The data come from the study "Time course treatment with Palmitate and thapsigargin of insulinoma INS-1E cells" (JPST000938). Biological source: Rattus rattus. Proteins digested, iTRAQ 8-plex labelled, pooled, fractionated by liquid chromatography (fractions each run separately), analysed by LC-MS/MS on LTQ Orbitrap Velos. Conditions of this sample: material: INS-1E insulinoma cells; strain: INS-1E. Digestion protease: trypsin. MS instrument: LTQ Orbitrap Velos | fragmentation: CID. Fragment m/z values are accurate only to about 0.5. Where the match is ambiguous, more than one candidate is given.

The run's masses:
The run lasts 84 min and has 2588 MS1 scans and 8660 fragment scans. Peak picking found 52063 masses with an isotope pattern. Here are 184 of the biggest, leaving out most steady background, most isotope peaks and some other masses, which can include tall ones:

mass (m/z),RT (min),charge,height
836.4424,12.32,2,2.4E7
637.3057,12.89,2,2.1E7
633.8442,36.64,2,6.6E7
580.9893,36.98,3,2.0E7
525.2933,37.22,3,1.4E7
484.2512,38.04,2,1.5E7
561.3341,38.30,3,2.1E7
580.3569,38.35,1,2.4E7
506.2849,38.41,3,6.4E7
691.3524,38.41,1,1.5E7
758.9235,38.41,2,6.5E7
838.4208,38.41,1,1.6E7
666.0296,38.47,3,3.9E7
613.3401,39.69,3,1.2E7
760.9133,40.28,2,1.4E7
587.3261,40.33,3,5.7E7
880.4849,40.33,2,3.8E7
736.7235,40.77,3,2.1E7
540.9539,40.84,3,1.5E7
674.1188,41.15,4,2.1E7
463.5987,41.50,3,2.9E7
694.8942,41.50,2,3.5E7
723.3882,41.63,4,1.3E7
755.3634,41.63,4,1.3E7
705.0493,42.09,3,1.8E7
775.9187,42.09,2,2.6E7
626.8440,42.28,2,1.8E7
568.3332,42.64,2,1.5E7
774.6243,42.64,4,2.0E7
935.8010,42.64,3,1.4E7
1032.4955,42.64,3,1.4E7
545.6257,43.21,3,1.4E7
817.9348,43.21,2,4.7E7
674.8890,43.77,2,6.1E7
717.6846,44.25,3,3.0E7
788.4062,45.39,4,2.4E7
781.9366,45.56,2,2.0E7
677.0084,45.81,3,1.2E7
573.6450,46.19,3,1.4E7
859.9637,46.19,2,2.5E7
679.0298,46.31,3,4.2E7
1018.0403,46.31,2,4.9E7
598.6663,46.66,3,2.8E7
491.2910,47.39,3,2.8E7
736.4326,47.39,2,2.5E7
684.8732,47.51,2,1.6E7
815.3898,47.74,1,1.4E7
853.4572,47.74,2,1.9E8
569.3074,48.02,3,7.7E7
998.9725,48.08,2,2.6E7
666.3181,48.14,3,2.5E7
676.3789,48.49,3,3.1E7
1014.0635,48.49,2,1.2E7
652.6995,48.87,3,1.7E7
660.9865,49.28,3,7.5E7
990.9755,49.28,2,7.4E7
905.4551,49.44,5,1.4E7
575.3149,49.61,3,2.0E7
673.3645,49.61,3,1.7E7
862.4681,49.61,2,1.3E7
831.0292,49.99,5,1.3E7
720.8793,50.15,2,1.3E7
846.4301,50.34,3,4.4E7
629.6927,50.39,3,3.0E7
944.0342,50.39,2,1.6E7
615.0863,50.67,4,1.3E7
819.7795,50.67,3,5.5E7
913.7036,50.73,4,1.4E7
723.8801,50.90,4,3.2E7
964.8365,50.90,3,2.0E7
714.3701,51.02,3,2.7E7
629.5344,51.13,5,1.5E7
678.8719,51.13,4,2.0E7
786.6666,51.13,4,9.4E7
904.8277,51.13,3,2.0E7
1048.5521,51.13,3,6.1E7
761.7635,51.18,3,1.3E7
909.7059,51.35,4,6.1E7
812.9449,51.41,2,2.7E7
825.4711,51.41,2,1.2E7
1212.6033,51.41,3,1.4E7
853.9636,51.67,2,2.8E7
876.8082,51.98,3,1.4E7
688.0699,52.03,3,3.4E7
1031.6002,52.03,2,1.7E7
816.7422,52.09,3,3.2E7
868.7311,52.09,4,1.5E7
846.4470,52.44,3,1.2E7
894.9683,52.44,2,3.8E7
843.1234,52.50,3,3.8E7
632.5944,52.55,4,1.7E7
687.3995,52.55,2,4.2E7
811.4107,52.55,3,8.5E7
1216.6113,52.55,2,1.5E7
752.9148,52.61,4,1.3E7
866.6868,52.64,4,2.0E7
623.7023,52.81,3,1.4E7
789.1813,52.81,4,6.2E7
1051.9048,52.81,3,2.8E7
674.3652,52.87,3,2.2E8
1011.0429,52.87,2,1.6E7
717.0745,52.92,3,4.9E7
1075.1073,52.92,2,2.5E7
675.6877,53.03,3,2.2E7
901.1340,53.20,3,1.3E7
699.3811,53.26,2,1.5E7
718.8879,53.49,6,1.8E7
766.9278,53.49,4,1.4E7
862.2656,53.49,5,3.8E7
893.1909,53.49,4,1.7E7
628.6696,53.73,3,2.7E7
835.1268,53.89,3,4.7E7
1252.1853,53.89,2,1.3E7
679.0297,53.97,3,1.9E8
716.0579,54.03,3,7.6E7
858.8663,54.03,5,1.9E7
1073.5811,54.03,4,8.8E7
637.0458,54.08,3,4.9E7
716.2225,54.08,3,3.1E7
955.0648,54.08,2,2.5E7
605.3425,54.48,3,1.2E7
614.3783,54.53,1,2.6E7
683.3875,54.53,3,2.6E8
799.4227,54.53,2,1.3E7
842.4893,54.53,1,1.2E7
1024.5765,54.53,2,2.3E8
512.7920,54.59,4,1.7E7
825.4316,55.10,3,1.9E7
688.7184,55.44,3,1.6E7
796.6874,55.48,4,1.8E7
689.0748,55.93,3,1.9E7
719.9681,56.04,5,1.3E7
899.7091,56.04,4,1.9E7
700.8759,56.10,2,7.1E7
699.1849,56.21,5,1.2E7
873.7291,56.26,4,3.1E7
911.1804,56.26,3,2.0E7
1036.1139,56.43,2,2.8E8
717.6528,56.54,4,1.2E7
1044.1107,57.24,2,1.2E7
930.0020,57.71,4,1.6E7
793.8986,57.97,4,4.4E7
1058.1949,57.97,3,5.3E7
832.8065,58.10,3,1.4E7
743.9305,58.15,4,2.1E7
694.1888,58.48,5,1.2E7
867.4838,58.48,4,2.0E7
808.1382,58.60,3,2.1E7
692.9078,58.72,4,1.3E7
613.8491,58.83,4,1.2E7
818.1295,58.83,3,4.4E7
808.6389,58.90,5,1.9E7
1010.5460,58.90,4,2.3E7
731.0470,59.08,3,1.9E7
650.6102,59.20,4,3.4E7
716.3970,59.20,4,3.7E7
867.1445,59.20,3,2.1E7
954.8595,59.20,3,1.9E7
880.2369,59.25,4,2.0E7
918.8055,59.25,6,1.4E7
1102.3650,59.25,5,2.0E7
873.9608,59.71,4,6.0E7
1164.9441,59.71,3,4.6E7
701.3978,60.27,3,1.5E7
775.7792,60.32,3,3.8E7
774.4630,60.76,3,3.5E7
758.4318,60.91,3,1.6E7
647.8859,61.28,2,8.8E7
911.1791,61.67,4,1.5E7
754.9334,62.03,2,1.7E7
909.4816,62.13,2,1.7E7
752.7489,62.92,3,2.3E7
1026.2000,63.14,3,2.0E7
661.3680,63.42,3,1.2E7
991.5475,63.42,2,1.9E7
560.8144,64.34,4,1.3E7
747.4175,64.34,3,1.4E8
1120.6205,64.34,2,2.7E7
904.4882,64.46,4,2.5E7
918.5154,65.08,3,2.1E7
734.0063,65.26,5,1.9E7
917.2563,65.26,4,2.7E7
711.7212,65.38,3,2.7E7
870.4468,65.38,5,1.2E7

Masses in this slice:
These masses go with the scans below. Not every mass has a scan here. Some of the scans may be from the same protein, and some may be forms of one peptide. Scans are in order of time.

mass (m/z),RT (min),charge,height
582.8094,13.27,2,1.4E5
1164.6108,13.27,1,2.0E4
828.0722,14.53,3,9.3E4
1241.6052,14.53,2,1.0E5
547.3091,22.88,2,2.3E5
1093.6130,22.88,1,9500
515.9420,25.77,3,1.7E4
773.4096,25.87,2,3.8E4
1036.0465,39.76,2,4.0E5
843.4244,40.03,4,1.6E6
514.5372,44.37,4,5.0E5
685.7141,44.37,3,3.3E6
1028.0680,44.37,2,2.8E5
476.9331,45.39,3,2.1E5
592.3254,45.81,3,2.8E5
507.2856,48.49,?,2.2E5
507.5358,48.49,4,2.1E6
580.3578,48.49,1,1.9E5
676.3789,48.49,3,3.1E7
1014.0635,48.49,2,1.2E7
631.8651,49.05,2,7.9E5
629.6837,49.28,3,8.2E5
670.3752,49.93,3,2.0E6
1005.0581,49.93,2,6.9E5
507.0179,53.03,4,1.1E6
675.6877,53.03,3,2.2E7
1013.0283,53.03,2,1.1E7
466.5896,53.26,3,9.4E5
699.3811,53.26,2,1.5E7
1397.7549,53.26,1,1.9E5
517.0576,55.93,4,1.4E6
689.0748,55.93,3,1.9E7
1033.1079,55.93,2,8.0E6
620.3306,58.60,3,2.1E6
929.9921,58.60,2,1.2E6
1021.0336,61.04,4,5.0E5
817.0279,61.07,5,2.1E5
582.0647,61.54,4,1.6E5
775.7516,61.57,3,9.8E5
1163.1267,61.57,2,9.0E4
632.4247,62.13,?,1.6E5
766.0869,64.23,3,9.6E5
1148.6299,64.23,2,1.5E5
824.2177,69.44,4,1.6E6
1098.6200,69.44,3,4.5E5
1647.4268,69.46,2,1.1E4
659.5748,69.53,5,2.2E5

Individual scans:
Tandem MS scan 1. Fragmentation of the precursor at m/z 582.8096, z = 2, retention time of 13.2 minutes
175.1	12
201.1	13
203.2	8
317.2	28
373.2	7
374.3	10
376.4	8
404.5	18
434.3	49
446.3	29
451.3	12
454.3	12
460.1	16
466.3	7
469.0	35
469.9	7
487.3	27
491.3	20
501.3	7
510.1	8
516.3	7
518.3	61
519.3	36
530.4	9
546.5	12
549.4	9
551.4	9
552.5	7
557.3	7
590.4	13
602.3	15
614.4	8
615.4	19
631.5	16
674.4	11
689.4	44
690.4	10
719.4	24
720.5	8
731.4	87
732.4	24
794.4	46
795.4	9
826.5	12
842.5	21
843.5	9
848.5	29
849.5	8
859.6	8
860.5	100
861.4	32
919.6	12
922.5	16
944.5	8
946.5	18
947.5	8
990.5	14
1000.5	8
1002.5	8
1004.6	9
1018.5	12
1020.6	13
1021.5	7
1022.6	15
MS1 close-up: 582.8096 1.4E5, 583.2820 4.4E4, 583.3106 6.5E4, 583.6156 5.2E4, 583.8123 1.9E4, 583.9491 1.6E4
Peak assignments: 175.1 y1 +R | 317.2 y3 +AA | 446.3 y4 +E | 674.4 y6 +VE | 731.4 y7 +G | 434.3 b1 +(+304.21)-E | 491.3 b2 +G | 590.4 b3 +V | 719.4 b4 +E | 848.5 b5 +E | 919.6 b6 +A | 990.5 b7 +A | 557.3 y5-H2O | 720.5 b4 iso1 | 732.4 y7 iso1 | 849.5 b5 iso1
Best hit: (+304.21)-EGVEEAAR
Certainty: high, 99%
From: Mitochondrial import inner membrane translocase subunit TIM44 (Timm44, O35094, Rattus norvegicus)

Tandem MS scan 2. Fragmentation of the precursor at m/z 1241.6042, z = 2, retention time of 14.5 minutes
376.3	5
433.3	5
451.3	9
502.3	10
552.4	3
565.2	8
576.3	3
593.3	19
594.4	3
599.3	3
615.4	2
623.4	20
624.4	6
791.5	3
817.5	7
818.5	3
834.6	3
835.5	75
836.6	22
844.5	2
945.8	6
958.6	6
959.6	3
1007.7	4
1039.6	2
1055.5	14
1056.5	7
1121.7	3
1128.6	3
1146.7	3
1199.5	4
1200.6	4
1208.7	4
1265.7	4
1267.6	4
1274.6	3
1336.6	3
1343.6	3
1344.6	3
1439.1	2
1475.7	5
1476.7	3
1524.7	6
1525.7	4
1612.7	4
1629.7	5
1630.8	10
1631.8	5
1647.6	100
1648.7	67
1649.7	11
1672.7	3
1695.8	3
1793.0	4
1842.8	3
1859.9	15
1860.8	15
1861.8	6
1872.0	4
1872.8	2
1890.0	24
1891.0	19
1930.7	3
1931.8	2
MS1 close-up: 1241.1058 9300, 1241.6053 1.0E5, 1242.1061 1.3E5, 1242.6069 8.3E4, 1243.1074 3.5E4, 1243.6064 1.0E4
Peak assignments: 451.3 y1 +K(+304.21) | 552.4 y2 +T | 623.4 y3 +A | 835.5 y5 +PD | 1007.7 y7 +GD | 1121.7 y8 +N | 1208.7 y9 +S | 1265.7 y10 +G | 1336.6 y11 +A | 1524.7 y13 +ST | 1695.8 y15 +GN | 1793.0 y16 +P | 1890.0 y17 +P | 376.3 b1 +(+304.21)-A | 593.3 b3 +GC(+57.02) | 844.5 b6 +PPG | 958.6 b7 +N | 1146.7 b9 +ST | 1274.6 b11 +AG | 1475.7 b13 +SN | 1647.6 b15 +GD | 1859.9 b17 +PD | 817.5 y5-H2O | 1872.0 y17-H2O | 576.3 b3-NH3 | 1128.6 b9-H2O | 1200.6 b10-NH3 | 1343.6 b12-H2O | 1629.7 b15-H2O | 1630.8 b15-NH3 | 1842.8 b17-NH3 | 565.2 a3 | 594.4 b3 iso1 | 624.4 y3 iso1 | 836.6 y5 iso1 | 959.6 b7 iso1 | 1476.7 b13 iso1 | 1525.7 y13 iso1 | 1631.8 b15-NH3 iso1 | 1648.7 b15 iso1 | 1860.8 b17 iso1 | 1891.0 y17 iso1
Best hit: (+304.21)-AGC(+57.02)PPGNSTAGSNGDPDATK(+304.21)
Certainty: high, 99%
From: Tryptophan--tRNA ligase, cytoplasmic (Wars1, Q6P7B0, Rattus norvegicus)

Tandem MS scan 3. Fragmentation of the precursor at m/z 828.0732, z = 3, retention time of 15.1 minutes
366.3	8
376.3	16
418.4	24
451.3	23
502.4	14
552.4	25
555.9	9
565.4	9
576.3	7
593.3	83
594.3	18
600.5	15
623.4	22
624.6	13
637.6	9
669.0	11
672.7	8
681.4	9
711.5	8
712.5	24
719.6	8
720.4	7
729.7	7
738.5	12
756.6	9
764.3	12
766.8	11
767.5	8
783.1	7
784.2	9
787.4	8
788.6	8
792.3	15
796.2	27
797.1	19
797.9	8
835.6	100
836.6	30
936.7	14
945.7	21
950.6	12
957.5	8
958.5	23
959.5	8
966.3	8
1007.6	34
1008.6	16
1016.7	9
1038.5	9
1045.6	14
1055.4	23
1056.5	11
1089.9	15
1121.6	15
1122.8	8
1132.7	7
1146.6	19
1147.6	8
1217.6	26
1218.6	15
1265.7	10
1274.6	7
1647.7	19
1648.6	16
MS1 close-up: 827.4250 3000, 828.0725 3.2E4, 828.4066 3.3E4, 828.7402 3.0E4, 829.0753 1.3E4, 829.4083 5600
The same neutral mass as scan 2, at another charge. The peaks in common include scan 2's b15, y1, y2, y3, y5, y7, y8 and y10.
Peak assignments: 451.3 y1 +K(+304.21) | 552.4 y2 +T | 623.4 y3 +A | 835.6 y5 +PD | 418.4 y5^2 | 950.6 y6 +D | 1007.6 y7 +G | 1121.6 y8 +N | 1265.7 y10 +GS | 669.0 y11^2 +A | 719.6 y12^2 +T | 945.7 y17^2 | 376.3 b1 +(+304.21)-A | 593.3 b3 +GC(+57.02) | 787.4 b5 +PP | 958.5 b7 +GN | 1045.6 b8 +S | 1146.6 b9 +T | 1217.6 b10 +A | 1274.6 b11 +G | 681.4 b12^2 +S | 766.8 b14^2 +NG | 1647.7 b15 +D | 966.3 b18^2 +PDA | 936.7 y17-H2O^2 | 576.3 b3-NH3 | 600.5 b10-H2O^2 | 565.4 a3 | 738.5 y4 or b13^2 | 1016.7 b19^2 or y18-H2O^2 | 594.3 b3 iso1 | 836.6 y5 iso1 | 959.5 b7 iso1 | 1008.6 y7 iso1 | 1122.8 y8 iso1 | 1147.6 b9 iso1 | 1218.6 b10 iso1 | 1648.6 b15 iso1
Best hit: (+304.21)-AGC(+57.02)PPGNSTAGSNGDPDATK(+304.21)
Certainty: high, 99%
From: Tryptophan--tRNA ligase, cytoplasmic (Wars1, Q6P7B0, Rattus norvegicus)

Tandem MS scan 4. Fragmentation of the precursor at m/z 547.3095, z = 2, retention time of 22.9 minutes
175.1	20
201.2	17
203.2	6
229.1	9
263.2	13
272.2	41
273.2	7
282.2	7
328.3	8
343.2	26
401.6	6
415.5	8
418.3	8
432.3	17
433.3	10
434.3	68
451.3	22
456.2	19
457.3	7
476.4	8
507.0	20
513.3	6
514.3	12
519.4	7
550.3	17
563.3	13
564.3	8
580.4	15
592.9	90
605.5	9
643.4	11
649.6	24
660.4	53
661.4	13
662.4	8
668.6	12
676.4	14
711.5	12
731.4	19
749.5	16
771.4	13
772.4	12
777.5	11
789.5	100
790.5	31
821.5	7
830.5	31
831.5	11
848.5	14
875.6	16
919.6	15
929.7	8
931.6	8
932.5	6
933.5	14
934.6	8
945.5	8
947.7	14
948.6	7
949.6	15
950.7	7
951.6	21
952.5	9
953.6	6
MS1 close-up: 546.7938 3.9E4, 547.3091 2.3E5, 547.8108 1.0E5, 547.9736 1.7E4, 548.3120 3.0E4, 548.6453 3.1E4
Peak assignments: 175.1 y1 +R | 432.3 y4 +SVA | 660.4 y6 +DL | 434.3 b1 +(+304.21)-E | 662.4 b3 +DL | 749.5 b4 +S | 848.5 b5 +V | 919.6 b6 +A | 229.1 y2-NH3 | 328.3 y3-NH3 | 643.4 y6-NH3 | 731.4 b4-H2O | 830.5 b5-H2O | 661.4 y6 iso1 | 831.5 b5-H2O iso1
Best hit: (+304.21)-EDLSVAR
Certainty: fairly high, 90%
From: Exportin-6 (Xpo6, A6I931, Rattus norvegicus)

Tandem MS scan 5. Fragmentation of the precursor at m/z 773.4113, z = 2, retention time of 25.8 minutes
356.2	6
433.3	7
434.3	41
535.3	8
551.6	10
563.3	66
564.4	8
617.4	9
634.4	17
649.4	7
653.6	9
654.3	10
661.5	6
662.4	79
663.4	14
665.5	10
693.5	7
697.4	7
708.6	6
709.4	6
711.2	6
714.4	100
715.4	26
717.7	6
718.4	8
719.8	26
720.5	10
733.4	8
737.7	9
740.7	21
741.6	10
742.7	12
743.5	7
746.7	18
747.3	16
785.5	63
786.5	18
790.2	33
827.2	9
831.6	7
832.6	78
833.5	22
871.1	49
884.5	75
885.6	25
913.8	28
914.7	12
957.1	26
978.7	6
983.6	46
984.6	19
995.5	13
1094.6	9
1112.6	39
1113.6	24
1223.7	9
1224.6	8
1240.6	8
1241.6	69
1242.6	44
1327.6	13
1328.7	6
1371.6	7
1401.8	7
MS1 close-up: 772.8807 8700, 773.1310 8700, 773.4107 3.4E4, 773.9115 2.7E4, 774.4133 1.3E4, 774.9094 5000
Peak assignments: 617.4 y7 | 714.4 y8 +P | 785.5 y9 +A | 884.5 y10 +V | 983.6 y11 +V | 1112.6 y12 +E | 434.3 b1 +(+304.21)-E | 563.3 b2 +E | 662.4 b3 +V | 832.6 b5 +VA | 1371.6 b12 | 697.4 y8-NH3 | 1094.6 y12-H2O | 535.3 a2 | 634.4 a3 | 733.4 a4 | 564.4 b2 iso1 | 663.4 b3 iso1 | 715.4 y8 iso1 | 786.5 y9 iso1 | 833.5 b5 iso1 | 885.6 y10 iso1 | 984.6 y11 iso1 | 1113.6 y12 iso1
Best hit: (+304.21)-EEVVAPGGAGAER
Certainty: high, 99%
From: Family with sequence similarity 83, member H (Fam83h, A0A0G2K8J4, Rattus norvegicus)

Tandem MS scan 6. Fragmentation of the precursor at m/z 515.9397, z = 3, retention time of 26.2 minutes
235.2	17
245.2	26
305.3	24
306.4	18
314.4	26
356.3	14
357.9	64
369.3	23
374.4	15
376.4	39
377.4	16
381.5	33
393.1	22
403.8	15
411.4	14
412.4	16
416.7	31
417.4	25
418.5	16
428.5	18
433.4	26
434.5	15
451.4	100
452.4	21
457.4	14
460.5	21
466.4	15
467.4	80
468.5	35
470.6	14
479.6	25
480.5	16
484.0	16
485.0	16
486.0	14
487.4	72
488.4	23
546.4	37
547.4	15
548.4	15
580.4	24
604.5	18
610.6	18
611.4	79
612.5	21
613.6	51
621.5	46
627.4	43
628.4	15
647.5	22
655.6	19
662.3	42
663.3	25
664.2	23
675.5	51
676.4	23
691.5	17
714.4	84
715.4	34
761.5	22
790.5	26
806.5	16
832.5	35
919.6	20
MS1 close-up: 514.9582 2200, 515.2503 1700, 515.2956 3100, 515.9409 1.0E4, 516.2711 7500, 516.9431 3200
Peak assignments: 714.4 y8 | 357.9 y8^2 | 662.3 b3 +(+304.21)-EEV | 761.5 b4 +V | 832.5 b5 +A | 715.4 y8 iso1
Best hit: (+304.21)-EEVVAPGGAGAER
Certainty: very low, 35%
Alternatives: (+304.21)-ELEEEC(+57.02)K(+304.21) at M+1 (very low, 10%)
The fragments do not clearly separate these candidates.
From: Family with sequence similarity 83, member H (Fam83h, A0A0G2K8J4, Rattus norvegicus), if the peptide is right

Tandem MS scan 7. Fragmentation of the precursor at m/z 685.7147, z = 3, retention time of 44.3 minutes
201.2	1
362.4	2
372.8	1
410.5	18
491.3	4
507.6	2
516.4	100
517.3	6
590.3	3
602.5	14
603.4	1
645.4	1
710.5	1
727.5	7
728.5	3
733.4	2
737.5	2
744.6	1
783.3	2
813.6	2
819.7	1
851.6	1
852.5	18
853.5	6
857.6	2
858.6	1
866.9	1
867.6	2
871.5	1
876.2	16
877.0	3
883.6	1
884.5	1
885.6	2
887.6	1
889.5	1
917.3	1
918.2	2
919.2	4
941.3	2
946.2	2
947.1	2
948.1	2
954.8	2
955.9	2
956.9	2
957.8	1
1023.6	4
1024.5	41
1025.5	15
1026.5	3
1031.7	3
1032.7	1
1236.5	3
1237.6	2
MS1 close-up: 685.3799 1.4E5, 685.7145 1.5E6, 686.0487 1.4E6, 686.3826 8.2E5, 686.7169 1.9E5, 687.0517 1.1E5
Peak assignments: 410.5 y4^2 | 1031.7 y6 +PD | 516.4 y6^2 | 602.5 y8^2 +GD | 491.3 b2 +(+304.21)-GE | 590.3 b3 +V | 852.5 b5 +FD | 1024.5 b7 +GD | 1236.5 b9 +PD | 941.3 b12^2 +K(+304.21)VL | 853.5 b5 iso1 | 1025.5 b7 iso1 | 1032.7 y6 iso1 | 1237.6 b9 iso1
Best hit: (+304.21)-GEVFDGDPDK(+304.21)VLR
Certainty: high, 99%
From: Mitochondrial import inner membrane translocase subunit TIM44 (Timm44, O35094, Rattus norvegicus)

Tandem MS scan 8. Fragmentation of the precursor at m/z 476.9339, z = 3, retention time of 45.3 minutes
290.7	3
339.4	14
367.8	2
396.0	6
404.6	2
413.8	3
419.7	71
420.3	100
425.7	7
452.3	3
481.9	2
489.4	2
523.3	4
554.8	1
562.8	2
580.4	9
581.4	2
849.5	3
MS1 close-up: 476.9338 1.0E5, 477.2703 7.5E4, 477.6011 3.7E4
Peak assignments: nothing assigned
Best hit: unidentified

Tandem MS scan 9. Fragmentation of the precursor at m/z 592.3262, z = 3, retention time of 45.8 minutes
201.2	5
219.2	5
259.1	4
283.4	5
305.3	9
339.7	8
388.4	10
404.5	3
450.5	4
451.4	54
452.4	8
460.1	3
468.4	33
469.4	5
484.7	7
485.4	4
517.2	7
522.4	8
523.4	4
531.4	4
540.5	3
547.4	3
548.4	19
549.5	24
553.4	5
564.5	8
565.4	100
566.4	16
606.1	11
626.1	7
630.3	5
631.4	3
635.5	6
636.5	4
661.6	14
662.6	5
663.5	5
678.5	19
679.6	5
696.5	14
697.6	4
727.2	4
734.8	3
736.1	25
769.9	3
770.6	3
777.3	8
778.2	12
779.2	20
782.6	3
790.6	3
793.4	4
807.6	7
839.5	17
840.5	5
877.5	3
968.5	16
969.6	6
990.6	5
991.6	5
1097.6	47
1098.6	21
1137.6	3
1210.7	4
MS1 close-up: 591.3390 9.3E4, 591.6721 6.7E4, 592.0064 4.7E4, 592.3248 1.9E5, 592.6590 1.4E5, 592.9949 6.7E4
Peak assignments: 451.4 y1 +K(+304.21) | 564.5 y2 +L | 839.5 y4 +M(+15.99)Q | 968.5 y5 +E | 565.4 b2 +(+304.21)-ME | 678.5 b3 +L | 468.4 b5^2 +QE | 1210.7 b7 +M(+15.99)Q | 606.1 b7^2 | 548.4 b2-NH3 or y6^2 | 452.4 y1 iso1 | 566.4 b2 iso1 | 679.6 b3 iso1 | 840.5 y4 iso1 | 969.6 y5 iso1
Best hit: (+304.21)-MELQEM(+15.99)QLK(+304.21) at M+1
Certainty: medium, 80%
From: Tropomyosin alpha-4 chain (Tpm4, P09495, Rattus norvegicus) (or a close relative), if the peptide is right

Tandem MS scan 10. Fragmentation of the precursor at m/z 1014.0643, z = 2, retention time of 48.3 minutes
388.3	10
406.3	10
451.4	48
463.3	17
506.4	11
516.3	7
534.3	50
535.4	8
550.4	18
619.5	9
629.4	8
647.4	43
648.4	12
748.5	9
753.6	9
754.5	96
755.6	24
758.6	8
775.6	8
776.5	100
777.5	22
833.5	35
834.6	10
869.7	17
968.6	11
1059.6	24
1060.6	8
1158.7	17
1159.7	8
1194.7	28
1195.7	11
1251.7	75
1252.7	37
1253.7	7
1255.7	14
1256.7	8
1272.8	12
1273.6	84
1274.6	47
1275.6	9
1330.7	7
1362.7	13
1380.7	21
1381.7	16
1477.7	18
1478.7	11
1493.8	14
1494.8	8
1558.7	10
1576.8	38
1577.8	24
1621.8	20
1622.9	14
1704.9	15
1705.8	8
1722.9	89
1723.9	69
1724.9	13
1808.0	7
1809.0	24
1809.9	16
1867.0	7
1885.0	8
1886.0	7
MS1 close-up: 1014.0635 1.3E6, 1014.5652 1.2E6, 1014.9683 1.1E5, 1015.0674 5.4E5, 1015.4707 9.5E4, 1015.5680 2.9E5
Peak assignments: 451.4 y1 +K(+304.21) | 550.4 y2 +V | 754.5 y4 +GF | 869.7 y5 +D | 968.6 y6 +V | 1194.7 y8 +PE | 1251.7 y9 +G | 1380.7 y10 +E | 1493.8 y11 +L | 1621.8 y13 +GA | 406.3 b1 +(+304.21)-T | 463.3 b2 +G | 534.3 b3 +A | 647.4 b4 +L | 776.5 b5 +E | 833.5 b6 +G | 1059.6 b8 +PE | 1158.7 b9 +V | 1273.6 b10 +D | 1330.7 b11 +G | 1477.7 b12 +F | 1576.8 b13 +V | 1362.7 y10-H2O | 516.3 b3-H2O | 629.4 b4-H2O | 758.6 b5-H2O | 1255.7 b10-H2O | 506.4 a3 | 748.5 a5 | 535.4 b3 iso1 | 648.4 b4 iso1 | 755.6 y4 iso1 | 777.5 b5 iso1 | 834.6 b6 iso1 | 1060.6 b8 iso1 | 1159.7 b9 iso1 | 1195.7 y8 iso1 | 1252.7 y9 iso1 | 1256.7 b10-H2O iso1 | 1274.6 b10 iso1 | 1381.7 y10 iso1 | 1478.7 b12 iso1 | 1494.8 y11 iso1 | 1577.8 b13 iso1 | 1622.9 y13 iso1
Best hit: (+304.21)-TGALEGPEVDGFVK(+304.21)
Certainty: high, 99%
From: Secretagogin (Scgn, Q6R556, Rattus norvegicus)

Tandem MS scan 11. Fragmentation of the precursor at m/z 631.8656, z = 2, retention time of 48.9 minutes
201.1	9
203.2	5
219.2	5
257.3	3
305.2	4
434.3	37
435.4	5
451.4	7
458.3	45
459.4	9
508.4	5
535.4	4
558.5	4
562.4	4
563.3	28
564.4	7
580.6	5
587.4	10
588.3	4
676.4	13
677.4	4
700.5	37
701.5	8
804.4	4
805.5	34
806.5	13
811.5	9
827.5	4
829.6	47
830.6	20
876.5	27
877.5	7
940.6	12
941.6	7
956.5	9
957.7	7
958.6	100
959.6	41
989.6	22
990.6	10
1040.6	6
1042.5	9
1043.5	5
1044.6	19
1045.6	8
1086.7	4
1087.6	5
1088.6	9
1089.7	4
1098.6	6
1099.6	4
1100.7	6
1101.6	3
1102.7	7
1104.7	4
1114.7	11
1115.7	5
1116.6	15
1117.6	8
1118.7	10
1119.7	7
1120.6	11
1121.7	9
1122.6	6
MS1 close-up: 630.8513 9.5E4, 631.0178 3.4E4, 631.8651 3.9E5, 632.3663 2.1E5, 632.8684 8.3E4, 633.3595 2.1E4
Peak assignments: 458.3 y4 | 587.4 y5 +E | 700.5 y6 +L | 829.6 y7 +E | 434.3 b1 +(+304.21)-E | 563.3 b2 +E | 676.4 b3 +L | 805.5 b4 +E | 876.5 b5 +A | 989.6 b6 +L | 1088.6 b7 +V | 257.3 y2-NH3 | 811.5 y7-H2O | 535.4 a2 | 435.4 b1 iso1 | 459.4 y4 iso1 | 564.4 b2 iso1 | 588.3 y5 iso1 | 677.4 b3 iso1 | 701.5 y6 iso1 | 806.5 b4 iso1 | 830.6 y7 iso1 | 877.5 b5 iso1 | 990.6 b6 iso1 | 1089.7 b7 iso1
Best hit: (+304.21)-EELEALVR
Certainty: low, 50%
Alternatives: (+304.21)-EELEAIVR (low, 50%)
I/L variants: identical fragment masses.
From: Dihydropyrimidinase-related protein 4 (Dpysl4, Q62951, Rattus norvegicus)

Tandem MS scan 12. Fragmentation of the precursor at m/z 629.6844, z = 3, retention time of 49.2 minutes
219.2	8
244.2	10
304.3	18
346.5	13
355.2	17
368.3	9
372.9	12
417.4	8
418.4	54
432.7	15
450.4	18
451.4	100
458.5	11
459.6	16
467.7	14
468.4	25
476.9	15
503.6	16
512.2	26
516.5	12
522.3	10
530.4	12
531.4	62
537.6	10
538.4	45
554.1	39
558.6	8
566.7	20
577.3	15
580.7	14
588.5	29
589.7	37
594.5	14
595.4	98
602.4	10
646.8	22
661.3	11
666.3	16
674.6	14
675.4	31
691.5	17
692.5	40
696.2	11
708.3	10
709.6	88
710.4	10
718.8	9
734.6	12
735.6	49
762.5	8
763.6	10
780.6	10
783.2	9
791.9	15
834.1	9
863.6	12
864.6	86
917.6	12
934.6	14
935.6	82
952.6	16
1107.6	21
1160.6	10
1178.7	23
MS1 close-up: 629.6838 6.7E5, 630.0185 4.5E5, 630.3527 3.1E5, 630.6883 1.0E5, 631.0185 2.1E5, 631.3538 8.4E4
Peak assignments: nothing assigned
Best hit: no reliable match

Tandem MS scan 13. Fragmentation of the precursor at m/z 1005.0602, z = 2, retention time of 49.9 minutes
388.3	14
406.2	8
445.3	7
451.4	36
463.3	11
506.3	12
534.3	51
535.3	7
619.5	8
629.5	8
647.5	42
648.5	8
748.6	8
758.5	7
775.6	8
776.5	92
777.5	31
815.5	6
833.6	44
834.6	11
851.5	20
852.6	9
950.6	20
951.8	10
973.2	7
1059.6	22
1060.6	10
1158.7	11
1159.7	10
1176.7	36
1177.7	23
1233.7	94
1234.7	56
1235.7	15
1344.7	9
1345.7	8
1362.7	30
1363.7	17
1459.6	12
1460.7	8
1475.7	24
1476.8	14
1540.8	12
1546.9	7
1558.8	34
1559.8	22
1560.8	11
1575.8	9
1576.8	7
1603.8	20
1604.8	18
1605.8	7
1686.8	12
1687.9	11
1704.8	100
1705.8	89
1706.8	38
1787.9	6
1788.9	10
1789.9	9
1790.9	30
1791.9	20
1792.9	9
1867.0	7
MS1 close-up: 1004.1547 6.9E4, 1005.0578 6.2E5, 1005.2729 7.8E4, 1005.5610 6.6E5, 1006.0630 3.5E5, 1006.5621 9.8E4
Against scan 10, this peptide measures about 18.01 Da lighter. Recurring here: scan 10's b2, b3, b4, b5, b6, b8, b9 and y1. Moved by the same mass: scan 10's b13 to 1558.8, y5 to 851.5, y6 to 950.6, y8 to 1176.7, y9 to 1233.7.
Peak assignments: 451.4 y1 +K(+304.21) | 851.5 y5 | 950.6 y6 +V | 1176.7 y8 +PE | 1233.7 y9 +G | 1362.7 y10 +E | 1546.9 y12 +AL | 1603.8 y13 +G | 406.2 b1 +(+304.21)-T | 463.3 b2 +G | 534.3 b3 +A | 647.5 b4 +L | 776.5 b5 +E | 833.6 b6 +G | 1059.6 b8 +PE | 1158.7 b9 +V | 1558.8 b13 | 1344.7 y10-H2O | 445.3 b2-H2O | 629.5 b4-H2O | 758.5 b5-H2O | 815.5 b6-H2O | 1540.8 b13-H2O | 506.3 a3 | 619.5 a4 | 748.6 a5 | 535.3 b3 iso1 | 648.5 b4 iso1 | 777.5 b5 iso1 | 834.6 b6 iso1 | 852.6 y5 iso1 | 951.8 y6 iso1 | 1060.6 b8 iso1 | 1177.7 y8 iso1 | 1234.7 y9 iso1 | 1363.7 y10 iso1 | 1559.8 b13 iso1 | 1604.8 y13 iso1
Best hit: (+304.21)-TGALEGPEVD(-18.01)GFVK(+304.21)
Certainty: fairly high, 85%
From: Secretagogin (Scgn, Q6R556, Rattus norvegicus)

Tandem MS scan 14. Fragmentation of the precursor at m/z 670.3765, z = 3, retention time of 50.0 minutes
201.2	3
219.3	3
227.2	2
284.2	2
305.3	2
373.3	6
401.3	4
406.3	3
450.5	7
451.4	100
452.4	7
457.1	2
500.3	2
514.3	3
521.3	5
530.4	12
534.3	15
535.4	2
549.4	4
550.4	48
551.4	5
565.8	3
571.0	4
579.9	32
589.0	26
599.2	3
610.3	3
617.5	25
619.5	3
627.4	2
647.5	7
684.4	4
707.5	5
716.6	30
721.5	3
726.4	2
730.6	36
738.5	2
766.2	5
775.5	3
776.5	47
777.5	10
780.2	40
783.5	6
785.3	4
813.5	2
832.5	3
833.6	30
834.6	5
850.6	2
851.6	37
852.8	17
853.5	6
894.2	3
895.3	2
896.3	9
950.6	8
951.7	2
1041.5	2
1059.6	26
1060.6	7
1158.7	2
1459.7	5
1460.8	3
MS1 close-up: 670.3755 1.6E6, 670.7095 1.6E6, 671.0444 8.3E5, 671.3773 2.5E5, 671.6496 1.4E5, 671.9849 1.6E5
Same neutral mass as scan 13, in a different charge state and at about the same time. Recurring here: that scan's b4, b5, b6, b8, b9, y1, y5 and y6.
Peak assignments: 451.4 y1 +K(+304.21) | 550.4 y2 +V | 851.6 y5 +D(-18.01)GF | 950.6 y6 +V | 589.0 y8^2 +PE | 617.5 y9^2 +G | 738.5 y11^2 +LE | 406.3 b1 +(+304.21)-T | 534.3 b3 +GA | 647.5 b4 +L | 776.5 b5 +E | 833.6 b6 +G | 1059.6 b8 +PE | 530.4 b8^2 | 1158.7 b9 +V | 579.9 b9^2 | 1459.7 b12 +D(-18.01)GF | 730.6 b12^2 | 780.2 b13^2 +V | 521.3 b8-H2O^2 | 571.0 b9-H2O^2 | 721.5 b12-H2O^2 | 452.4 y1 iso1 | 535.4 b3 iso1 | 551.4 y2 iso1 | 777.5 b5 iso1 | 852.8 y5 iso1 | 951.7 y6 iso1 | 1060.6 b8 iso1 | 1460.8 b12 iso1
Best hit: (+304.21)-TGALEGPEVD(-18.01)GFVK(+304.21)
Certainty: fairly high, 85%
From: Secretagogin (Scgn, Q6R556, Rattus norvegicus)

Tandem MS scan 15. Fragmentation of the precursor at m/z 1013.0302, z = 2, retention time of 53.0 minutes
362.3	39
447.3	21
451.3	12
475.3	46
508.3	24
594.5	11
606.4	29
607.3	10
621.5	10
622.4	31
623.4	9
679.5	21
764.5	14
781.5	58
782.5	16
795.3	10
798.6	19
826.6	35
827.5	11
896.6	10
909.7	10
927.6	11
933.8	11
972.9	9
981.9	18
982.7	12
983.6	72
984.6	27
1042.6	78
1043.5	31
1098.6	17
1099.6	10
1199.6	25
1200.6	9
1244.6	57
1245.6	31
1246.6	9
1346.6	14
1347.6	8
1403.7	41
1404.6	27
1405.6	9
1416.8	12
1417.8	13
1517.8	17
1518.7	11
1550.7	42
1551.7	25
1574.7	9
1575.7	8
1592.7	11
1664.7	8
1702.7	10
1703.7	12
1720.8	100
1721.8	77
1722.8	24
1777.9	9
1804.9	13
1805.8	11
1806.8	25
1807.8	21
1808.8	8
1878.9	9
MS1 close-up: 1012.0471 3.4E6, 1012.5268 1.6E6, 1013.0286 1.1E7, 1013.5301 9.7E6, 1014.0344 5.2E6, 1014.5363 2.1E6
Peak assignments: 451.3 y1 +K(+304.21) | 508.3 y2 +G | 621.5 y3 +I | 781.5 y4 +C(+57.02) | 896.6 y5 +D | 983.6 y6 +S | 1098.6 y7 +D | 1199.6 y8 +T | 1346.6 y9 +F | 1403.7 y10 +G | 1550.7 y11 +F | 362.3 b1 +(+304.21)-G | 475.3 b2 +I | 622.4 b3 +F | 679.5 b4 +G | 826.6 b5 +F | 927.6 b6 +T | 1042.6 b7 +D | 1244.6 b9 +SD | 1517.8 b11 +C(+57.02)I | 1574.7 b12 +G | 764.5 y4-NH3 | 447.3 a2 | 594.5 a3 | 798.6 a5 | 623.4 b3 iso1 | 782.5 y4 iso1 | 827.5 b5 iso1 | 984.6 y6 iso1 | 1043.5 b7 iso1 | 1099.6 y7 iso1 | 1200.6 y8 iso1 | 1245.6 b9 iso1 | 1347.6 y9 iso1 | 1518.7 b11 iso1 | 1551.7 y11 iso1 | 1575.7 b12 iso1
Best hit: (+304.21)-GIFGFTDSDC(+57.02)IGK(+304.21)
Certainty: high, 99%
From: Tryptophan--tRNA ligase, cytoplasmic (Wars1, Q6P7B0, Rattus norvegicus)

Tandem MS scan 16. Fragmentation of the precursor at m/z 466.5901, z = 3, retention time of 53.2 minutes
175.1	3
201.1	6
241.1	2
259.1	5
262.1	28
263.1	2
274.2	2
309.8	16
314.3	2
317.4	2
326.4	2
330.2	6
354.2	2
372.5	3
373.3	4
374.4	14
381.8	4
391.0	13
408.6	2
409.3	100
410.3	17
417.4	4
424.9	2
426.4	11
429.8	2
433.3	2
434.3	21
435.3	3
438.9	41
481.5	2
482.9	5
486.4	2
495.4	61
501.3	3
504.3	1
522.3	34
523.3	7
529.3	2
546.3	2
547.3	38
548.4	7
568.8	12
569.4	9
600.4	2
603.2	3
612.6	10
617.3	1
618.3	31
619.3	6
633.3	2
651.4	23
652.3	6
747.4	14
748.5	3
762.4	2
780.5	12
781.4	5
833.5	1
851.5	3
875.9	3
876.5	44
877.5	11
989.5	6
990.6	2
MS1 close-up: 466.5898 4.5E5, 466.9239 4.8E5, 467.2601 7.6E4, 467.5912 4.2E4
Peak assignments: 175.1 y1 +R | 262.1 y2 +S | 409.3 y3 +F | 522.3 y4 +L | 651.4 y5 +E | 326.4 y5^2 | 780.5 y6 +E | 391.0 y6^2 | 851.5 y7 +A | 426.4 y7^2 | 482.9 y8^2 +I | 434.3 b1 +(+304.21)-E | 547.3 b2 +I | 618.3 b3 +A | 309.8 b3^2 | 747.4 b4 +E | 374.4 b4^2 | 876.5 b5 +E | 438.9 b5^2 | 989.5 b6 +L | 495.4 b6^2 | 568.8 b7^2 +F | 612.6 b8^2 +S | 633.3 y5-H2O | 381.8 y6-H2O^2 | 486.4 b6-H2O^2 | 410.3 y3 iso1 | 435.3 b1 iso1 | 523.3 y4 iso1 | 548.4 b2 iso1 | 619.3 b3 iso1 | 652.3 y5 iso1 | 748.5 b4 iso1 | 781.4 y6 iso1 | 877.5 b5 iso1 | 990.6 b6 iso1
Best hit: (+304.21)-EIAEELFSR
Certainty: high, 99%
From: AMP deaminase 2 (Ampd2, Q02356, Rattus norvegicus)

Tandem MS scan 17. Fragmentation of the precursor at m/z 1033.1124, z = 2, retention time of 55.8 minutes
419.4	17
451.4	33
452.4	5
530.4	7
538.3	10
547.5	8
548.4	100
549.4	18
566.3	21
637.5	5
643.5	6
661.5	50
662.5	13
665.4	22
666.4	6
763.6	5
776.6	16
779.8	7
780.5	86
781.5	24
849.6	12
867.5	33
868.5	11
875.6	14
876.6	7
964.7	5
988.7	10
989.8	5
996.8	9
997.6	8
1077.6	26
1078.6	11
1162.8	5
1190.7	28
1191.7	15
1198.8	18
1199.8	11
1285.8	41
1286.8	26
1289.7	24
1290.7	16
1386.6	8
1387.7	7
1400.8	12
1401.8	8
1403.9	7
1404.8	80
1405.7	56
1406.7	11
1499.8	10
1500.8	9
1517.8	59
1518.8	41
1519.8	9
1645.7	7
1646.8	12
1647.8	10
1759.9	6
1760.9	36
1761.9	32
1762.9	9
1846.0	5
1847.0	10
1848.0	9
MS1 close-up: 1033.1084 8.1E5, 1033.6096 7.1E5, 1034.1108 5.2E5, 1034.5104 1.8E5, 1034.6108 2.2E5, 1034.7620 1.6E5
Peak assignments: 451.4 y1 +K(+304.21) | 548.4 y2 +P | 661.5 y3 +I | 776.6 y4 +D | 875.6 y5 +V | 988.7 y6 +I | 1198.8 y8 +PI | 1285.8 y9 +S | 1400.8 y10 +D | 419.4 b1 +(+304.21)-N | 566.3 b2 +F | 665.4 b3 +V | 780.5 b4 +D | 867.5 b5 +S | 964.7 b6 +P | 1077.6 b7 +I | 1190.7 b8 +I | 1289.7 b9 +V | 1404.8 b10 +D | 1517.8 b11 +I | 530.4 y2-H2O | 763.6 b4-NH3 | 849.6 b5-H2O | 538.3 a2 | 637.5 a3 | 1162.8 a8 | 1499.8 y11 or b11-H2O | 452.4 y1 iso1 | 662.5 y3 iso1 | 666.4 b3 iso1 | 781.5 b4 iso1 | 868.5 b5 iso1 | 876.6 y5 iso1 | 989.8 y6 iso1 | 1078.6 b7 iso1 | 1191.7 b8 iso1 | 1199.8 y8 iso1 | 1286.8 y9 iso1 | 1290.7 b9 iso1 | 1401.8 y10 iso1 | 1405.7 b10 iso1 | 1518.8 b11 iso1
Best hit: (+304.21)-NFVDSPIIVDIPK(+304.21)
Certainty: high, 99%
From: Glucosylceramidase (Gba1, B2RYC9, Rattus norvegicus)

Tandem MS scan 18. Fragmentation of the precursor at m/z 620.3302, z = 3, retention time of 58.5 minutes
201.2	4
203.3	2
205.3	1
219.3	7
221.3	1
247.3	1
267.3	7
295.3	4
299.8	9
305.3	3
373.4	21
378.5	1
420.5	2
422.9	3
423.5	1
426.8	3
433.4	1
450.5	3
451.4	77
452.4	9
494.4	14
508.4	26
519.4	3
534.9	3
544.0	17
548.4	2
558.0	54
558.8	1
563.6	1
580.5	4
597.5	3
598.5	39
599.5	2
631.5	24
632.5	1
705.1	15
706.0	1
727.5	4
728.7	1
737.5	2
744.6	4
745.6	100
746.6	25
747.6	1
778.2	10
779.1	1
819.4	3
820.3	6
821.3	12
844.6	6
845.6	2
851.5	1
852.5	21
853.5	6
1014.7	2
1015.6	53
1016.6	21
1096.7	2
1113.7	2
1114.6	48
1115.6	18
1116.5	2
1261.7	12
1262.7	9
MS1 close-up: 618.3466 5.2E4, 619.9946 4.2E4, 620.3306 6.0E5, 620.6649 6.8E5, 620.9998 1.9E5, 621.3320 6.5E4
Peak assignments: 451.4 y1 +K(+304.21) | 598.5 y2 +F | 299.8 y2^2 | 745.6 y3 +F | 373.4 y3^2 | 844.6 y4 +V | 422.9 y4^2 | 519.4 b2 +(+304.21)-DV | 737.5 b3 +W(+31.99) | 852.5 b4 +D | 426.8 b4^2 | 1015.6 b5 +Y | 508.4 b5^2 | 1114.6 b6 +V | 558.0 b6^2 | 1261.7 b7 +F | 631.5 b7^2 | 705.1 b8^2 +F | 580.5 y2-H2O | 727.5 y3-H2O | 452.4 y1 iso1 | 599.5 y2 iso1 | 728.7 y3-H2O iso1 | 746.6 y3 iso1 | 845.6 y4 iso1 | 853.5 b4 iso1 | 1016.6 b5 iso1 | 1115.6 b6 iso1 | 1262.7 b7 iso1
Best hit: (+304.21)-DVW(+31.99)DYVFFK(+304.21)
Certainty: fairly high, 90%
From: Leucine--tRNA ligase, cytoplasmic (Lars1, Q5PPJ6, Rattus norvegicus)

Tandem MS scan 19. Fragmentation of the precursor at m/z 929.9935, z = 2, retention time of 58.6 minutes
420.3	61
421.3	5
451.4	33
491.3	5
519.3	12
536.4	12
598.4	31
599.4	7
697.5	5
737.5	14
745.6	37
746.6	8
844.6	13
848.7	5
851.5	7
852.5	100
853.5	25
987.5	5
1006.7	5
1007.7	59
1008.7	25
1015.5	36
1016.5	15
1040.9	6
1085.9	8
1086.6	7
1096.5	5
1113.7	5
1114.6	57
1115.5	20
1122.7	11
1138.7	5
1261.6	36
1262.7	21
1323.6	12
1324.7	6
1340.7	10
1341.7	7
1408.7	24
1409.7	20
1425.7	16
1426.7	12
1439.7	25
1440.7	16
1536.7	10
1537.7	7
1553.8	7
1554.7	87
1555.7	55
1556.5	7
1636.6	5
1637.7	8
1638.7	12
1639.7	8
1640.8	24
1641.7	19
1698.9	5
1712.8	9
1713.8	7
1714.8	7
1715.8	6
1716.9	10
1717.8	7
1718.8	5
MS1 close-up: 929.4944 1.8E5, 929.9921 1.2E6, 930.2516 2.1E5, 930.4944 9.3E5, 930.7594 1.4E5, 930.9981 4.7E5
The same neutral mass as scan 18, at another charge and at about the same time. The peaks in common include that scan's b4, b5, b6, b7, y1, y2, y3 and y4.
Peak assignments: 451.4 y1 +K(+304.21) | 598.4 y2 +F | 745.6 y3 +F | 844.6 y4 +V | 1007.7 y5 +Y | 1122.7 y6 +D | 1340.7 y7 +W(+31.99) | 1439.7 y8 +V | 420.3 b1 +(+304.21)-D | 519.3 b2 +V | 737.5 b3 +W(+31.99) | 852.5 b4 +D | 1015.5 b5 +Y | 1114.6 b6 +V | 1261.6 b7 +F | 1408.7 b8 +F | 1323.6 y7-NH3 | 1096.5 b6-H2O | 491.3 a2 | 987.5 a5 | 1086.6 a6 | 421.3 b1 iso1 | 599.4 y2 iso1 | 746.6 y3 iso1 | 853.5 b4 iso1 | 1008.7 y5 iso1 | 1016.5 b5 iso1 | 1115.5 b6 iso1 | 1262.7 b7 iso1 | 1324.7 y7-NH3 iso1 | 1341.7 y7 iso1 | 1409.7 b8 iso1 | 1440.7 y8 iso1
Best hit: (+304.21)-DVW(+31.99)DYVFFK(+304.21)
Certainty: fairly high, 90%
From: Leucine--tRNA ligase, cytoplasmic (Lars1, Q5PPJ6, Rattus norvegicus)

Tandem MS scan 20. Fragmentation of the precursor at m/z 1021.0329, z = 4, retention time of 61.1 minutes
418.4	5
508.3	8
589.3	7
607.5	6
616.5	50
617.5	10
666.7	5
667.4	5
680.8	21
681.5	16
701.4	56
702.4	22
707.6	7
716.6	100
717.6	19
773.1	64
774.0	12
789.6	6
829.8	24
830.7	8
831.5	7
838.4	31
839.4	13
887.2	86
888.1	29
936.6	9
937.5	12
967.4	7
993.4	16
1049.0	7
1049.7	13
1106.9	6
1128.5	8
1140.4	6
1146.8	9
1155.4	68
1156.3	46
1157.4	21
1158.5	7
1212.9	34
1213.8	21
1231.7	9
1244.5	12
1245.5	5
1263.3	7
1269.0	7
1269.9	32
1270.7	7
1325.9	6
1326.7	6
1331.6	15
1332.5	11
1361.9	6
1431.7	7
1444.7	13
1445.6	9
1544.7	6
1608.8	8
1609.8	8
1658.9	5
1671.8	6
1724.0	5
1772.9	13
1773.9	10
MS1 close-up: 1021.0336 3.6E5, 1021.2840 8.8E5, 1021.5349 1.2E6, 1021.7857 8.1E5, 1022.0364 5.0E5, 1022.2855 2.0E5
Peak assignments: 701.4 y6 | 838.4 y7 +H | 937.5 y8 +V | 1244.5 y11 +SGY | 1331.6 y12 +S | 1444.7 y13 +L | 1671.8 y15 +NI | 936.6 y17^2 +SL | 993.4 y18^2 +L | 1049.7 y19^2 +I | 1106.9 y20^2 +N | 1155.4 y21^2 +P | 1212.9 y22^2 +D | 1269.0 y23^2 +I | 1325.9 y24^2 +L | 418.4 b1 +(+304.21)-I | 789.6 b4 +RNT | 508.3 b6^2 +PE | 1231.7 b8 +TD | 616.5 b8^2 | 680.8 b9^2 +E | 1431.7 b10 +A | 716.6 b10^2 | 1544.7 b11 +L | 773.1 b11^2 | 829.8 b12^2 +I | 1772.9 b13 +D | 887.2 b13^2 | 1049.0 b16^2 +PNI | 702.4 y6 iso1 | 839.4 y7 iso1 | 1245.5 y11 iso1 | 1332.5 y12 iso1 | 1445.6 y13 iso1 | 1773.9 b13 iso1
Best hit: (+304.21)-IRNTPETDEALIDPNILSLNILSSGYVHPAQDDR
Certainty: high, 99%
From: Kinesin-like protein KIF1A (Kif1a, F1M4A4, Rattus norvegicus)

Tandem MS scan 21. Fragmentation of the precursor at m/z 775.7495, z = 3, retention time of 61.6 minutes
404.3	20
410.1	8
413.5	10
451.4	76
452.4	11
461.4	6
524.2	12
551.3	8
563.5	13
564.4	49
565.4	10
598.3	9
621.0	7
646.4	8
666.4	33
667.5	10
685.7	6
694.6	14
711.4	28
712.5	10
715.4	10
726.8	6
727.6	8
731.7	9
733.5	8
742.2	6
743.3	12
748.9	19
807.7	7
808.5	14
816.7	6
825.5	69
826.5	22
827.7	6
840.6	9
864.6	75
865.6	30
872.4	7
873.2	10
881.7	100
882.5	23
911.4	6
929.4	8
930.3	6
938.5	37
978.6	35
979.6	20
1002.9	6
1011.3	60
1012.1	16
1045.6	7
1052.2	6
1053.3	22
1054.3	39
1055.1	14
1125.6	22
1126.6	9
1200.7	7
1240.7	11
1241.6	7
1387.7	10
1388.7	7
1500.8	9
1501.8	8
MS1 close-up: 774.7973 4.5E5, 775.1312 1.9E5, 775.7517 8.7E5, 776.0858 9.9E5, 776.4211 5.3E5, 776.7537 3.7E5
Peak assignments: 451.4 y1 +K(+304.21) | 564.4 y2 +L | 711.4 y3 +M(+15.99) | 825.5 y4 +N | 413.5 y4^2 | 1200.7 y7 +DM(+15.99)I | 731.7 y9^2 +NF | 404.3 b1 +(+304.21)-V | 551.3 b2 +F | 666.4 b3 +D | 864.6 b5 +VV | 978.6 b6 +N | 1125.6 b7 +F | 563.5 b7^2 | 1240.7 b8 +D | 621.0 b8^2 | 1387.7 b9 +M(+15.99) | 694.6 b9^2 | 1500.8 b10 +I | 881.7 b12^2 +NM(+15.99) | 872.4 b12-H2O^2 | 452.4 y1 iso1 | 565.4 y2 iso1 | 667.5 b3 iso1 | 712.5 y3 iso1 | 826.5 y4 iso1 | 865.6 b5 iso1 | 979.6 b6 iso1 | 1126.6 b7 iso1 | 1241.6 b8 iso1 | 1388.7 b9 iso1 | 1501.8 b10 iso1
Best hit: (+304.21)-VFDVVNFDM(+15.99)INM(+15.99)LK(+304.21)
Certainty: high, 99%
From: Peptidylprolyl isomerase domain and WD repeat-containing protein 1 (Ppwd1, A6I5F6, Rattus norvegicus)

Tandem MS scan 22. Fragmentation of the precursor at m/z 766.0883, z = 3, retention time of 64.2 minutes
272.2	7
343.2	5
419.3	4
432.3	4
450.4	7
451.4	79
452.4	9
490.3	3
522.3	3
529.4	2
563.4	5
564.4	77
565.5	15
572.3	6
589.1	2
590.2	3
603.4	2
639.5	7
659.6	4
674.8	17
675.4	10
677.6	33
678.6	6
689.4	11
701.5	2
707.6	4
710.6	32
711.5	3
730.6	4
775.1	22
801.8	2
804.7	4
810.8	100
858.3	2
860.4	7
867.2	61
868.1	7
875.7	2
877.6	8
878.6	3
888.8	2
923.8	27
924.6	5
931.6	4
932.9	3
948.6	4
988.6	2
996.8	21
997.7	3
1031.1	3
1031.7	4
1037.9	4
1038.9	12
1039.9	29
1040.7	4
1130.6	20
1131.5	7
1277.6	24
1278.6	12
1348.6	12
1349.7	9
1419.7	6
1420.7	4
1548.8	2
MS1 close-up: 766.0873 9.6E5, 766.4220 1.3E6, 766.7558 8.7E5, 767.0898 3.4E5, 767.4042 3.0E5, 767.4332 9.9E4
Peak assignments: 451.4 y1 +K(+304.21) | 564.4 y2 +L | 677.6 y3 +L | 877.6 y5 +EA | 948.6 y6 +A | 804.7 y12^2 | 432.3 b3 +(+42.01)-M(+15.99)EL | 590.2 b5 +SA | 689.4 b6 +V | 1130.6 b10 | 1277.6 b11 +F | 639.5 b11^2 | 1348.6 b12 +A | 674.8 b12^2 | 1419.7 b13 +A | 710.6 b13^2 | 1548.8 b14 +E | 775.1 b14^2 | 810.8 b15^2 +A | 867.2 b16^2 +L | 923.8 b17^2 +L | 730.6 y4-H2O | 931.6 y6-NH3 | 572.3 b5-H2O | 701.5 b13-H2O^2 | 452.4 y1 iso1 | 565.5 y2 iso1 | 678.6 y3 iso1 | 878.6 y5 iso1 | 1131.5 b10 iso1 | 1278.6 b11 iso1 | 1349.7 b12 iso1 | 1420.7 b13 iso1
Best hit: (+42.01)-M(+15.99)ELSAVGERVFAAEALLK(+304.21)
Certainty: high, 99%
From: Chromobox 8 (Cbx8, A6HL67, Rattus norvegicus)

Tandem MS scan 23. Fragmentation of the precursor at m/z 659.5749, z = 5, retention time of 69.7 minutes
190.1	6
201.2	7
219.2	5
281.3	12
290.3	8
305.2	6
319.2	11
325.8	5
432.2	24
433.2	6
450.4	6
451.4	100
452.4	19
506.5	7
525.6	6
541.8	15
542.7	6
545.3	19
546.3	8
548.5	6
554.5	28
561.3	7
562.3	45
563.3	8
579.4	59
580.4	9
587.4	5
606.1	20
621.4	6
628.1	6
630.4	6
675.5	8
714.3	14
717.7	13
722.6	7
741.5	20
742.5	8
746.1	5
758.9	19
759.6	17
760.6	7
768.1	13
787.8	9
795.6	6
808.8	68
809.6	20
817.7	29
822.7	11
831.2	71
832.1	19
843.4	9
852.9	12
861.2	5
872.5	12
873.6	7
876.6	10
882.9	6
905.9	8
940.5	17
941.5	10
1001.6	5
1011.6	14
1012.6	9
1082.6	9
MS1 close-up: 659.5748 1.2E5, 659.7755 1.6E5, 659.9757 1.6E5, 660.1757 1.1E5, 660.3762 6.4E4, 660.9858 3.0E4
Peak assignments: 451.4 y1 +K(+304.21) | 579.4 y2 +Q | 290.3 y2^2 | 325.8 y3^2 +A | 787.8 y11^2 | 831.2 y12^2 +S | 554.5 y12^3 | 190.1 b1 +(+42.01)-M(+15.99) | 319.2 b2 +E | 432.2 b3 +L | 545.3 b4 +I | 872.5 b7 +TIL | 1001.6 b8 +E | 717.7 b9^2 +K(+304.21) | 768.1 b10^2 +T | 817.7 b11^2 +V | 861.2 b12^2 +S | 562.3 y2-NH3 | 741.5 b6-H2O | 433.2 b3 iso1 | 452.4 y1 iso1 | 546.3 b4 iso1 | 563.3 y2-NH3 iso1 | 580.4 y2 iso1 | 742.5 b6-H2O iso1 | 873.6 b7 iso1
Best hit: (+42.01)-M(+15.99)ELITILEK(+304.21)TVSPDRLELEAAQK(+304.21)
Certainty: high, 99%
From: Importin subunit beta-1 (Kpnb1, P52296, Rattus norvegicus)

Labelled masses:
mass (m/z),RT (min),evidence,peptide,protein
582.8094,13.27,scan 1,(+304.21)-EGVEEAAR,Timm44
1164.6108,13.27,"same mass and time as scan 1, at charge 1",(+304.21)-EGVEEAAR,Timm44
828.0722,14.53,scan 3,(+304.21)-AGC(+57.02)PPGNSTAGSNGDPDATK(+304.21),Wars1
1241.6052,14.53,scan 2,(+304.21)-AGC(+57.02)PPGNSTAGSNGDPDATK(+304.21),Wars1
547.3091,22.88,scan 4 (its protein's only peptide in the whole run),(+304.21)-EDLSVAR,Xpo6 (rests on one peptide)
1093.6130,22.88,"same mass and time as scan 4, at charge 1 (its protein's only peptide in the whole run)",(+304.21)-EDLSVAR,Xpo6 (rests on one peptide)
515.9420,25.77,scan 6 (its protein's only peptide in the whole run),(+304.21)-EEVVAPGGAGAER (only a guess),"Fam83h, if the peptide is right (rests on one peptide)"
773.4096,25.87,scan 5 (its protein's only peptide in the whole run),(+304.21)-EEVVAPGGAGAER,Fam83h (rests on one peptide)
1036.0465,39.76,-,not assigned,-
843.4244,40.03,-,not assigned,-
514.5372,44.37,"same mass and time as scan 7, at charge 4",(+304.21)-GEVFDGDPDK(+304.21)VLR,Timm44
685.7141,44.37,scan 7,(+304.21)-GEVFDGDPDK(+304.21)VLR,Timm44
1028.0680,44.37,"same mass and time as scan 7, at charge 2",(+304.21)-GEVFDGDPDK(+304.21)VLR,Timm44
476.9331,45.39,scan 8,not assigned,-
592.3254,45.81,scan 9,(+304.21)-MELQEM(+15.99)QLK(+304.21) at M+1 (uncertain),"Tpm4 (or a close relative), if the peptide is right"
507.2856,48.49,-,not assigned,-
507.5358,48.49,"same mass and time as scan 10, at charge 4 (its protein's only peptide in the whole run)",(+304.21)-TGALEGPEVDGFVK(+304.21),Scgn (rests on one peptide)
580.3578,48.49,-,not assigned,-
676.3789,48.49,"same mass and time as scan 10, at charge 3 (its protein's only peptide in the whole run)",(+304.21)-TGALEGPEVDGFVK(+304.21),Scgn (rests on one peptide)
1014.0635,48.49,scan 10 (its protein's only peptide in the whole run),(+304.21)-TGALEGPEVDGFVK(+304.21),Scgn (rests on one peptide)
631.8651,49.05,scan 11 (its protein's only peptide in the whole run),(+304.21)-EELEALVR (I or L uncertain),Dpysl4 (rests on one peptide)
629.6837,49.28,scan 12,not assigned,-
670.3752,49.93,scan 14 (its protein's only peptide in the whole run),(+304.21)-TGALEGPEVD(-18.01)GFVK(+304.21),Scgn (rests on one peptide)
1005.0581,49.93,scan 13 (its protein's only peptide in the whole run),(+304.21)-TGALEGPEVD(-18.01)GFVK(+304.21),Scgn (rests on one peptide)
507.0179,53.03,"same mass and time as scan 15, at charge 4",(+304.21)-GIFGFTDSDC(+57.02)IGK(+304.21),Wars1
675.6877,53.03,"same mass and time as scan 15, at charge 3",(+304.21)-GIFGFTDSDC(+57.02)IGK(+304.21),Wars1
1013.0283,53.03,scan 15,(+304.21)-GIFGFTDSDC(+57.02)IGK(+304.21),Wars1
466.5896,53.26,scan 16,(+304.21)-EIAEELFSR,Ampd2
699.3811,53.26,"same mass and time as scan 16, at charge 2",(+304.21)-EIAEELFSR,Ampd2
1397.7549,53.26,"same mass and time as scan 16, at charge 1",(+304.21)-EIAEELFSR,Ampd2
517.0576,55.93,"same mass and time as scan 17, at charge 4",(+304.21)-NFVDSPIIVDIPK(+304.21),Gba1
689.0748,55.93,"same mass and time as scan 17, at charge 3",(+304.21)-NFVDSPIIVDIPK(+304.21),Gba1
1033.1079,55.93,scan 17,(+304.21)-NFVDSPIIVDIPK(+304.21),Gba1
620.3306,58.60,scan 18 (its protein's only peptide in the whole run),(+304.21)-DVW(+31.99)DYVFFK(+304.21),Lars1 (rests on one peptide)
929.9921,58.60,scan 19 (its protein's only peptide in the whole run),(+304.21)-DVW(+31.99)DYVFFK(+304.21),Lars1 (rests on one peptide)
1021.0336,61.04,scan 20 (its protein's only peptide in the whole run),(+304.21)-IRNTPETDEALIDPNILSLNILSSGYVHPAQDDR,Kif1a (rests on one peptide)
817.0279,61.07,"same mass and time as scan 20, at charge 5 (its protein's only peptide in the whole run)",(+304.21)-IRNTPETDEALIDPNILSLNILSSGYVHPAQDDR,Kif1a (rests on one peptide)
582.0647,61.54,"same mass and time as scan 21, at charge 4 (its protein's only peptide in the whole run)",(+304.21)-VFDVVNFDM(+15.99)INM(+15.99)LK(+304.21),Ppwd1 (rests on one peptide)
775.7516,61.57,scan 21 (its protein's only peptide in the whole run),(+304.21)-VFDVVNFDM(+15.99)INM(+15.99)LK(+304.21),Ppwd1 (rests on one peptide)
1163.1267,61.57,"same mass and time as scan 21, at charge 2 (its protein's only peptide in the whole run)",(+304.21)-VFDVVNFDM(+15.99)INM(+15.99)LK(+304.21),Ppwd1 (rests on one peptide)
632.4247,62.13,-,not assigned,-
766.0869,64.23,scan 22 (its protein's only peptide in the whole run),(+42.01)-M(+15.99)ELSAVGERVFAAEALLK(+304.21),Cbx8 (rests on one peptide)
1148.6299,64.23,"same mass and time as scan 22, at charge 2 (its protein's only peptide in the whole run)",(+42.01)-M(+15.99)ELSAVGERVFAAEALLK(+304.21),Cbx8 (rests on one peptide)
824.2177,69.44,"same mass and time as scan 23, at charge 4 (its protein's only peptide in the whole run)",(+42.01)-M(+15.99)ELITILEK(+304.21)TVSPDRLELEAAQK(+304.21),Kpnb1 (rests on one peptide)
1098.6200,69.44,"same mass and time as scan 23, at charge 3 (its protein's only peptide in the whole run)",(+42.01)-M(+15.99)ELITILEK(+304.21)TVSPDRLELEAAQK(+304.21),Kpnb1 (rests on one peptide)
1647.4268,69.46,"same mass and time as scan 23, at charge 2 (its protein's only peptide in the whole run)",(+42.01)-M(+15.99)ELITILEK(+304.21)TVSPDRLELEAAQK(+304.21),Kpnb1 (rests on one peptide)
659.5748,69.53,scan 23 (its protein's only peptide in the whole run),(+42.01)-M(+15.99)ELITILEK(+304.21)TVSPDRLELEAAQK(+304.21),Kpnb1 (rests on one peptide)

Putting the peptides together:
- Scans 1 and 7: 2 peptides of Mitochondrial import inner membrane translocase subunit TIM44 (Timm44, O35094, Rattus norvegicus). These scans cover residues 148-155 and 407-419 of its 453 residues.
- Scans 2, 3 and 15: 2 peptides of Tryptophan--tRNA ligase, cytoplasmic (Wars1, Q6P7B0, Rattus norvegicus). These scans cover residues 64-83 and 269-281 of its 481 residues.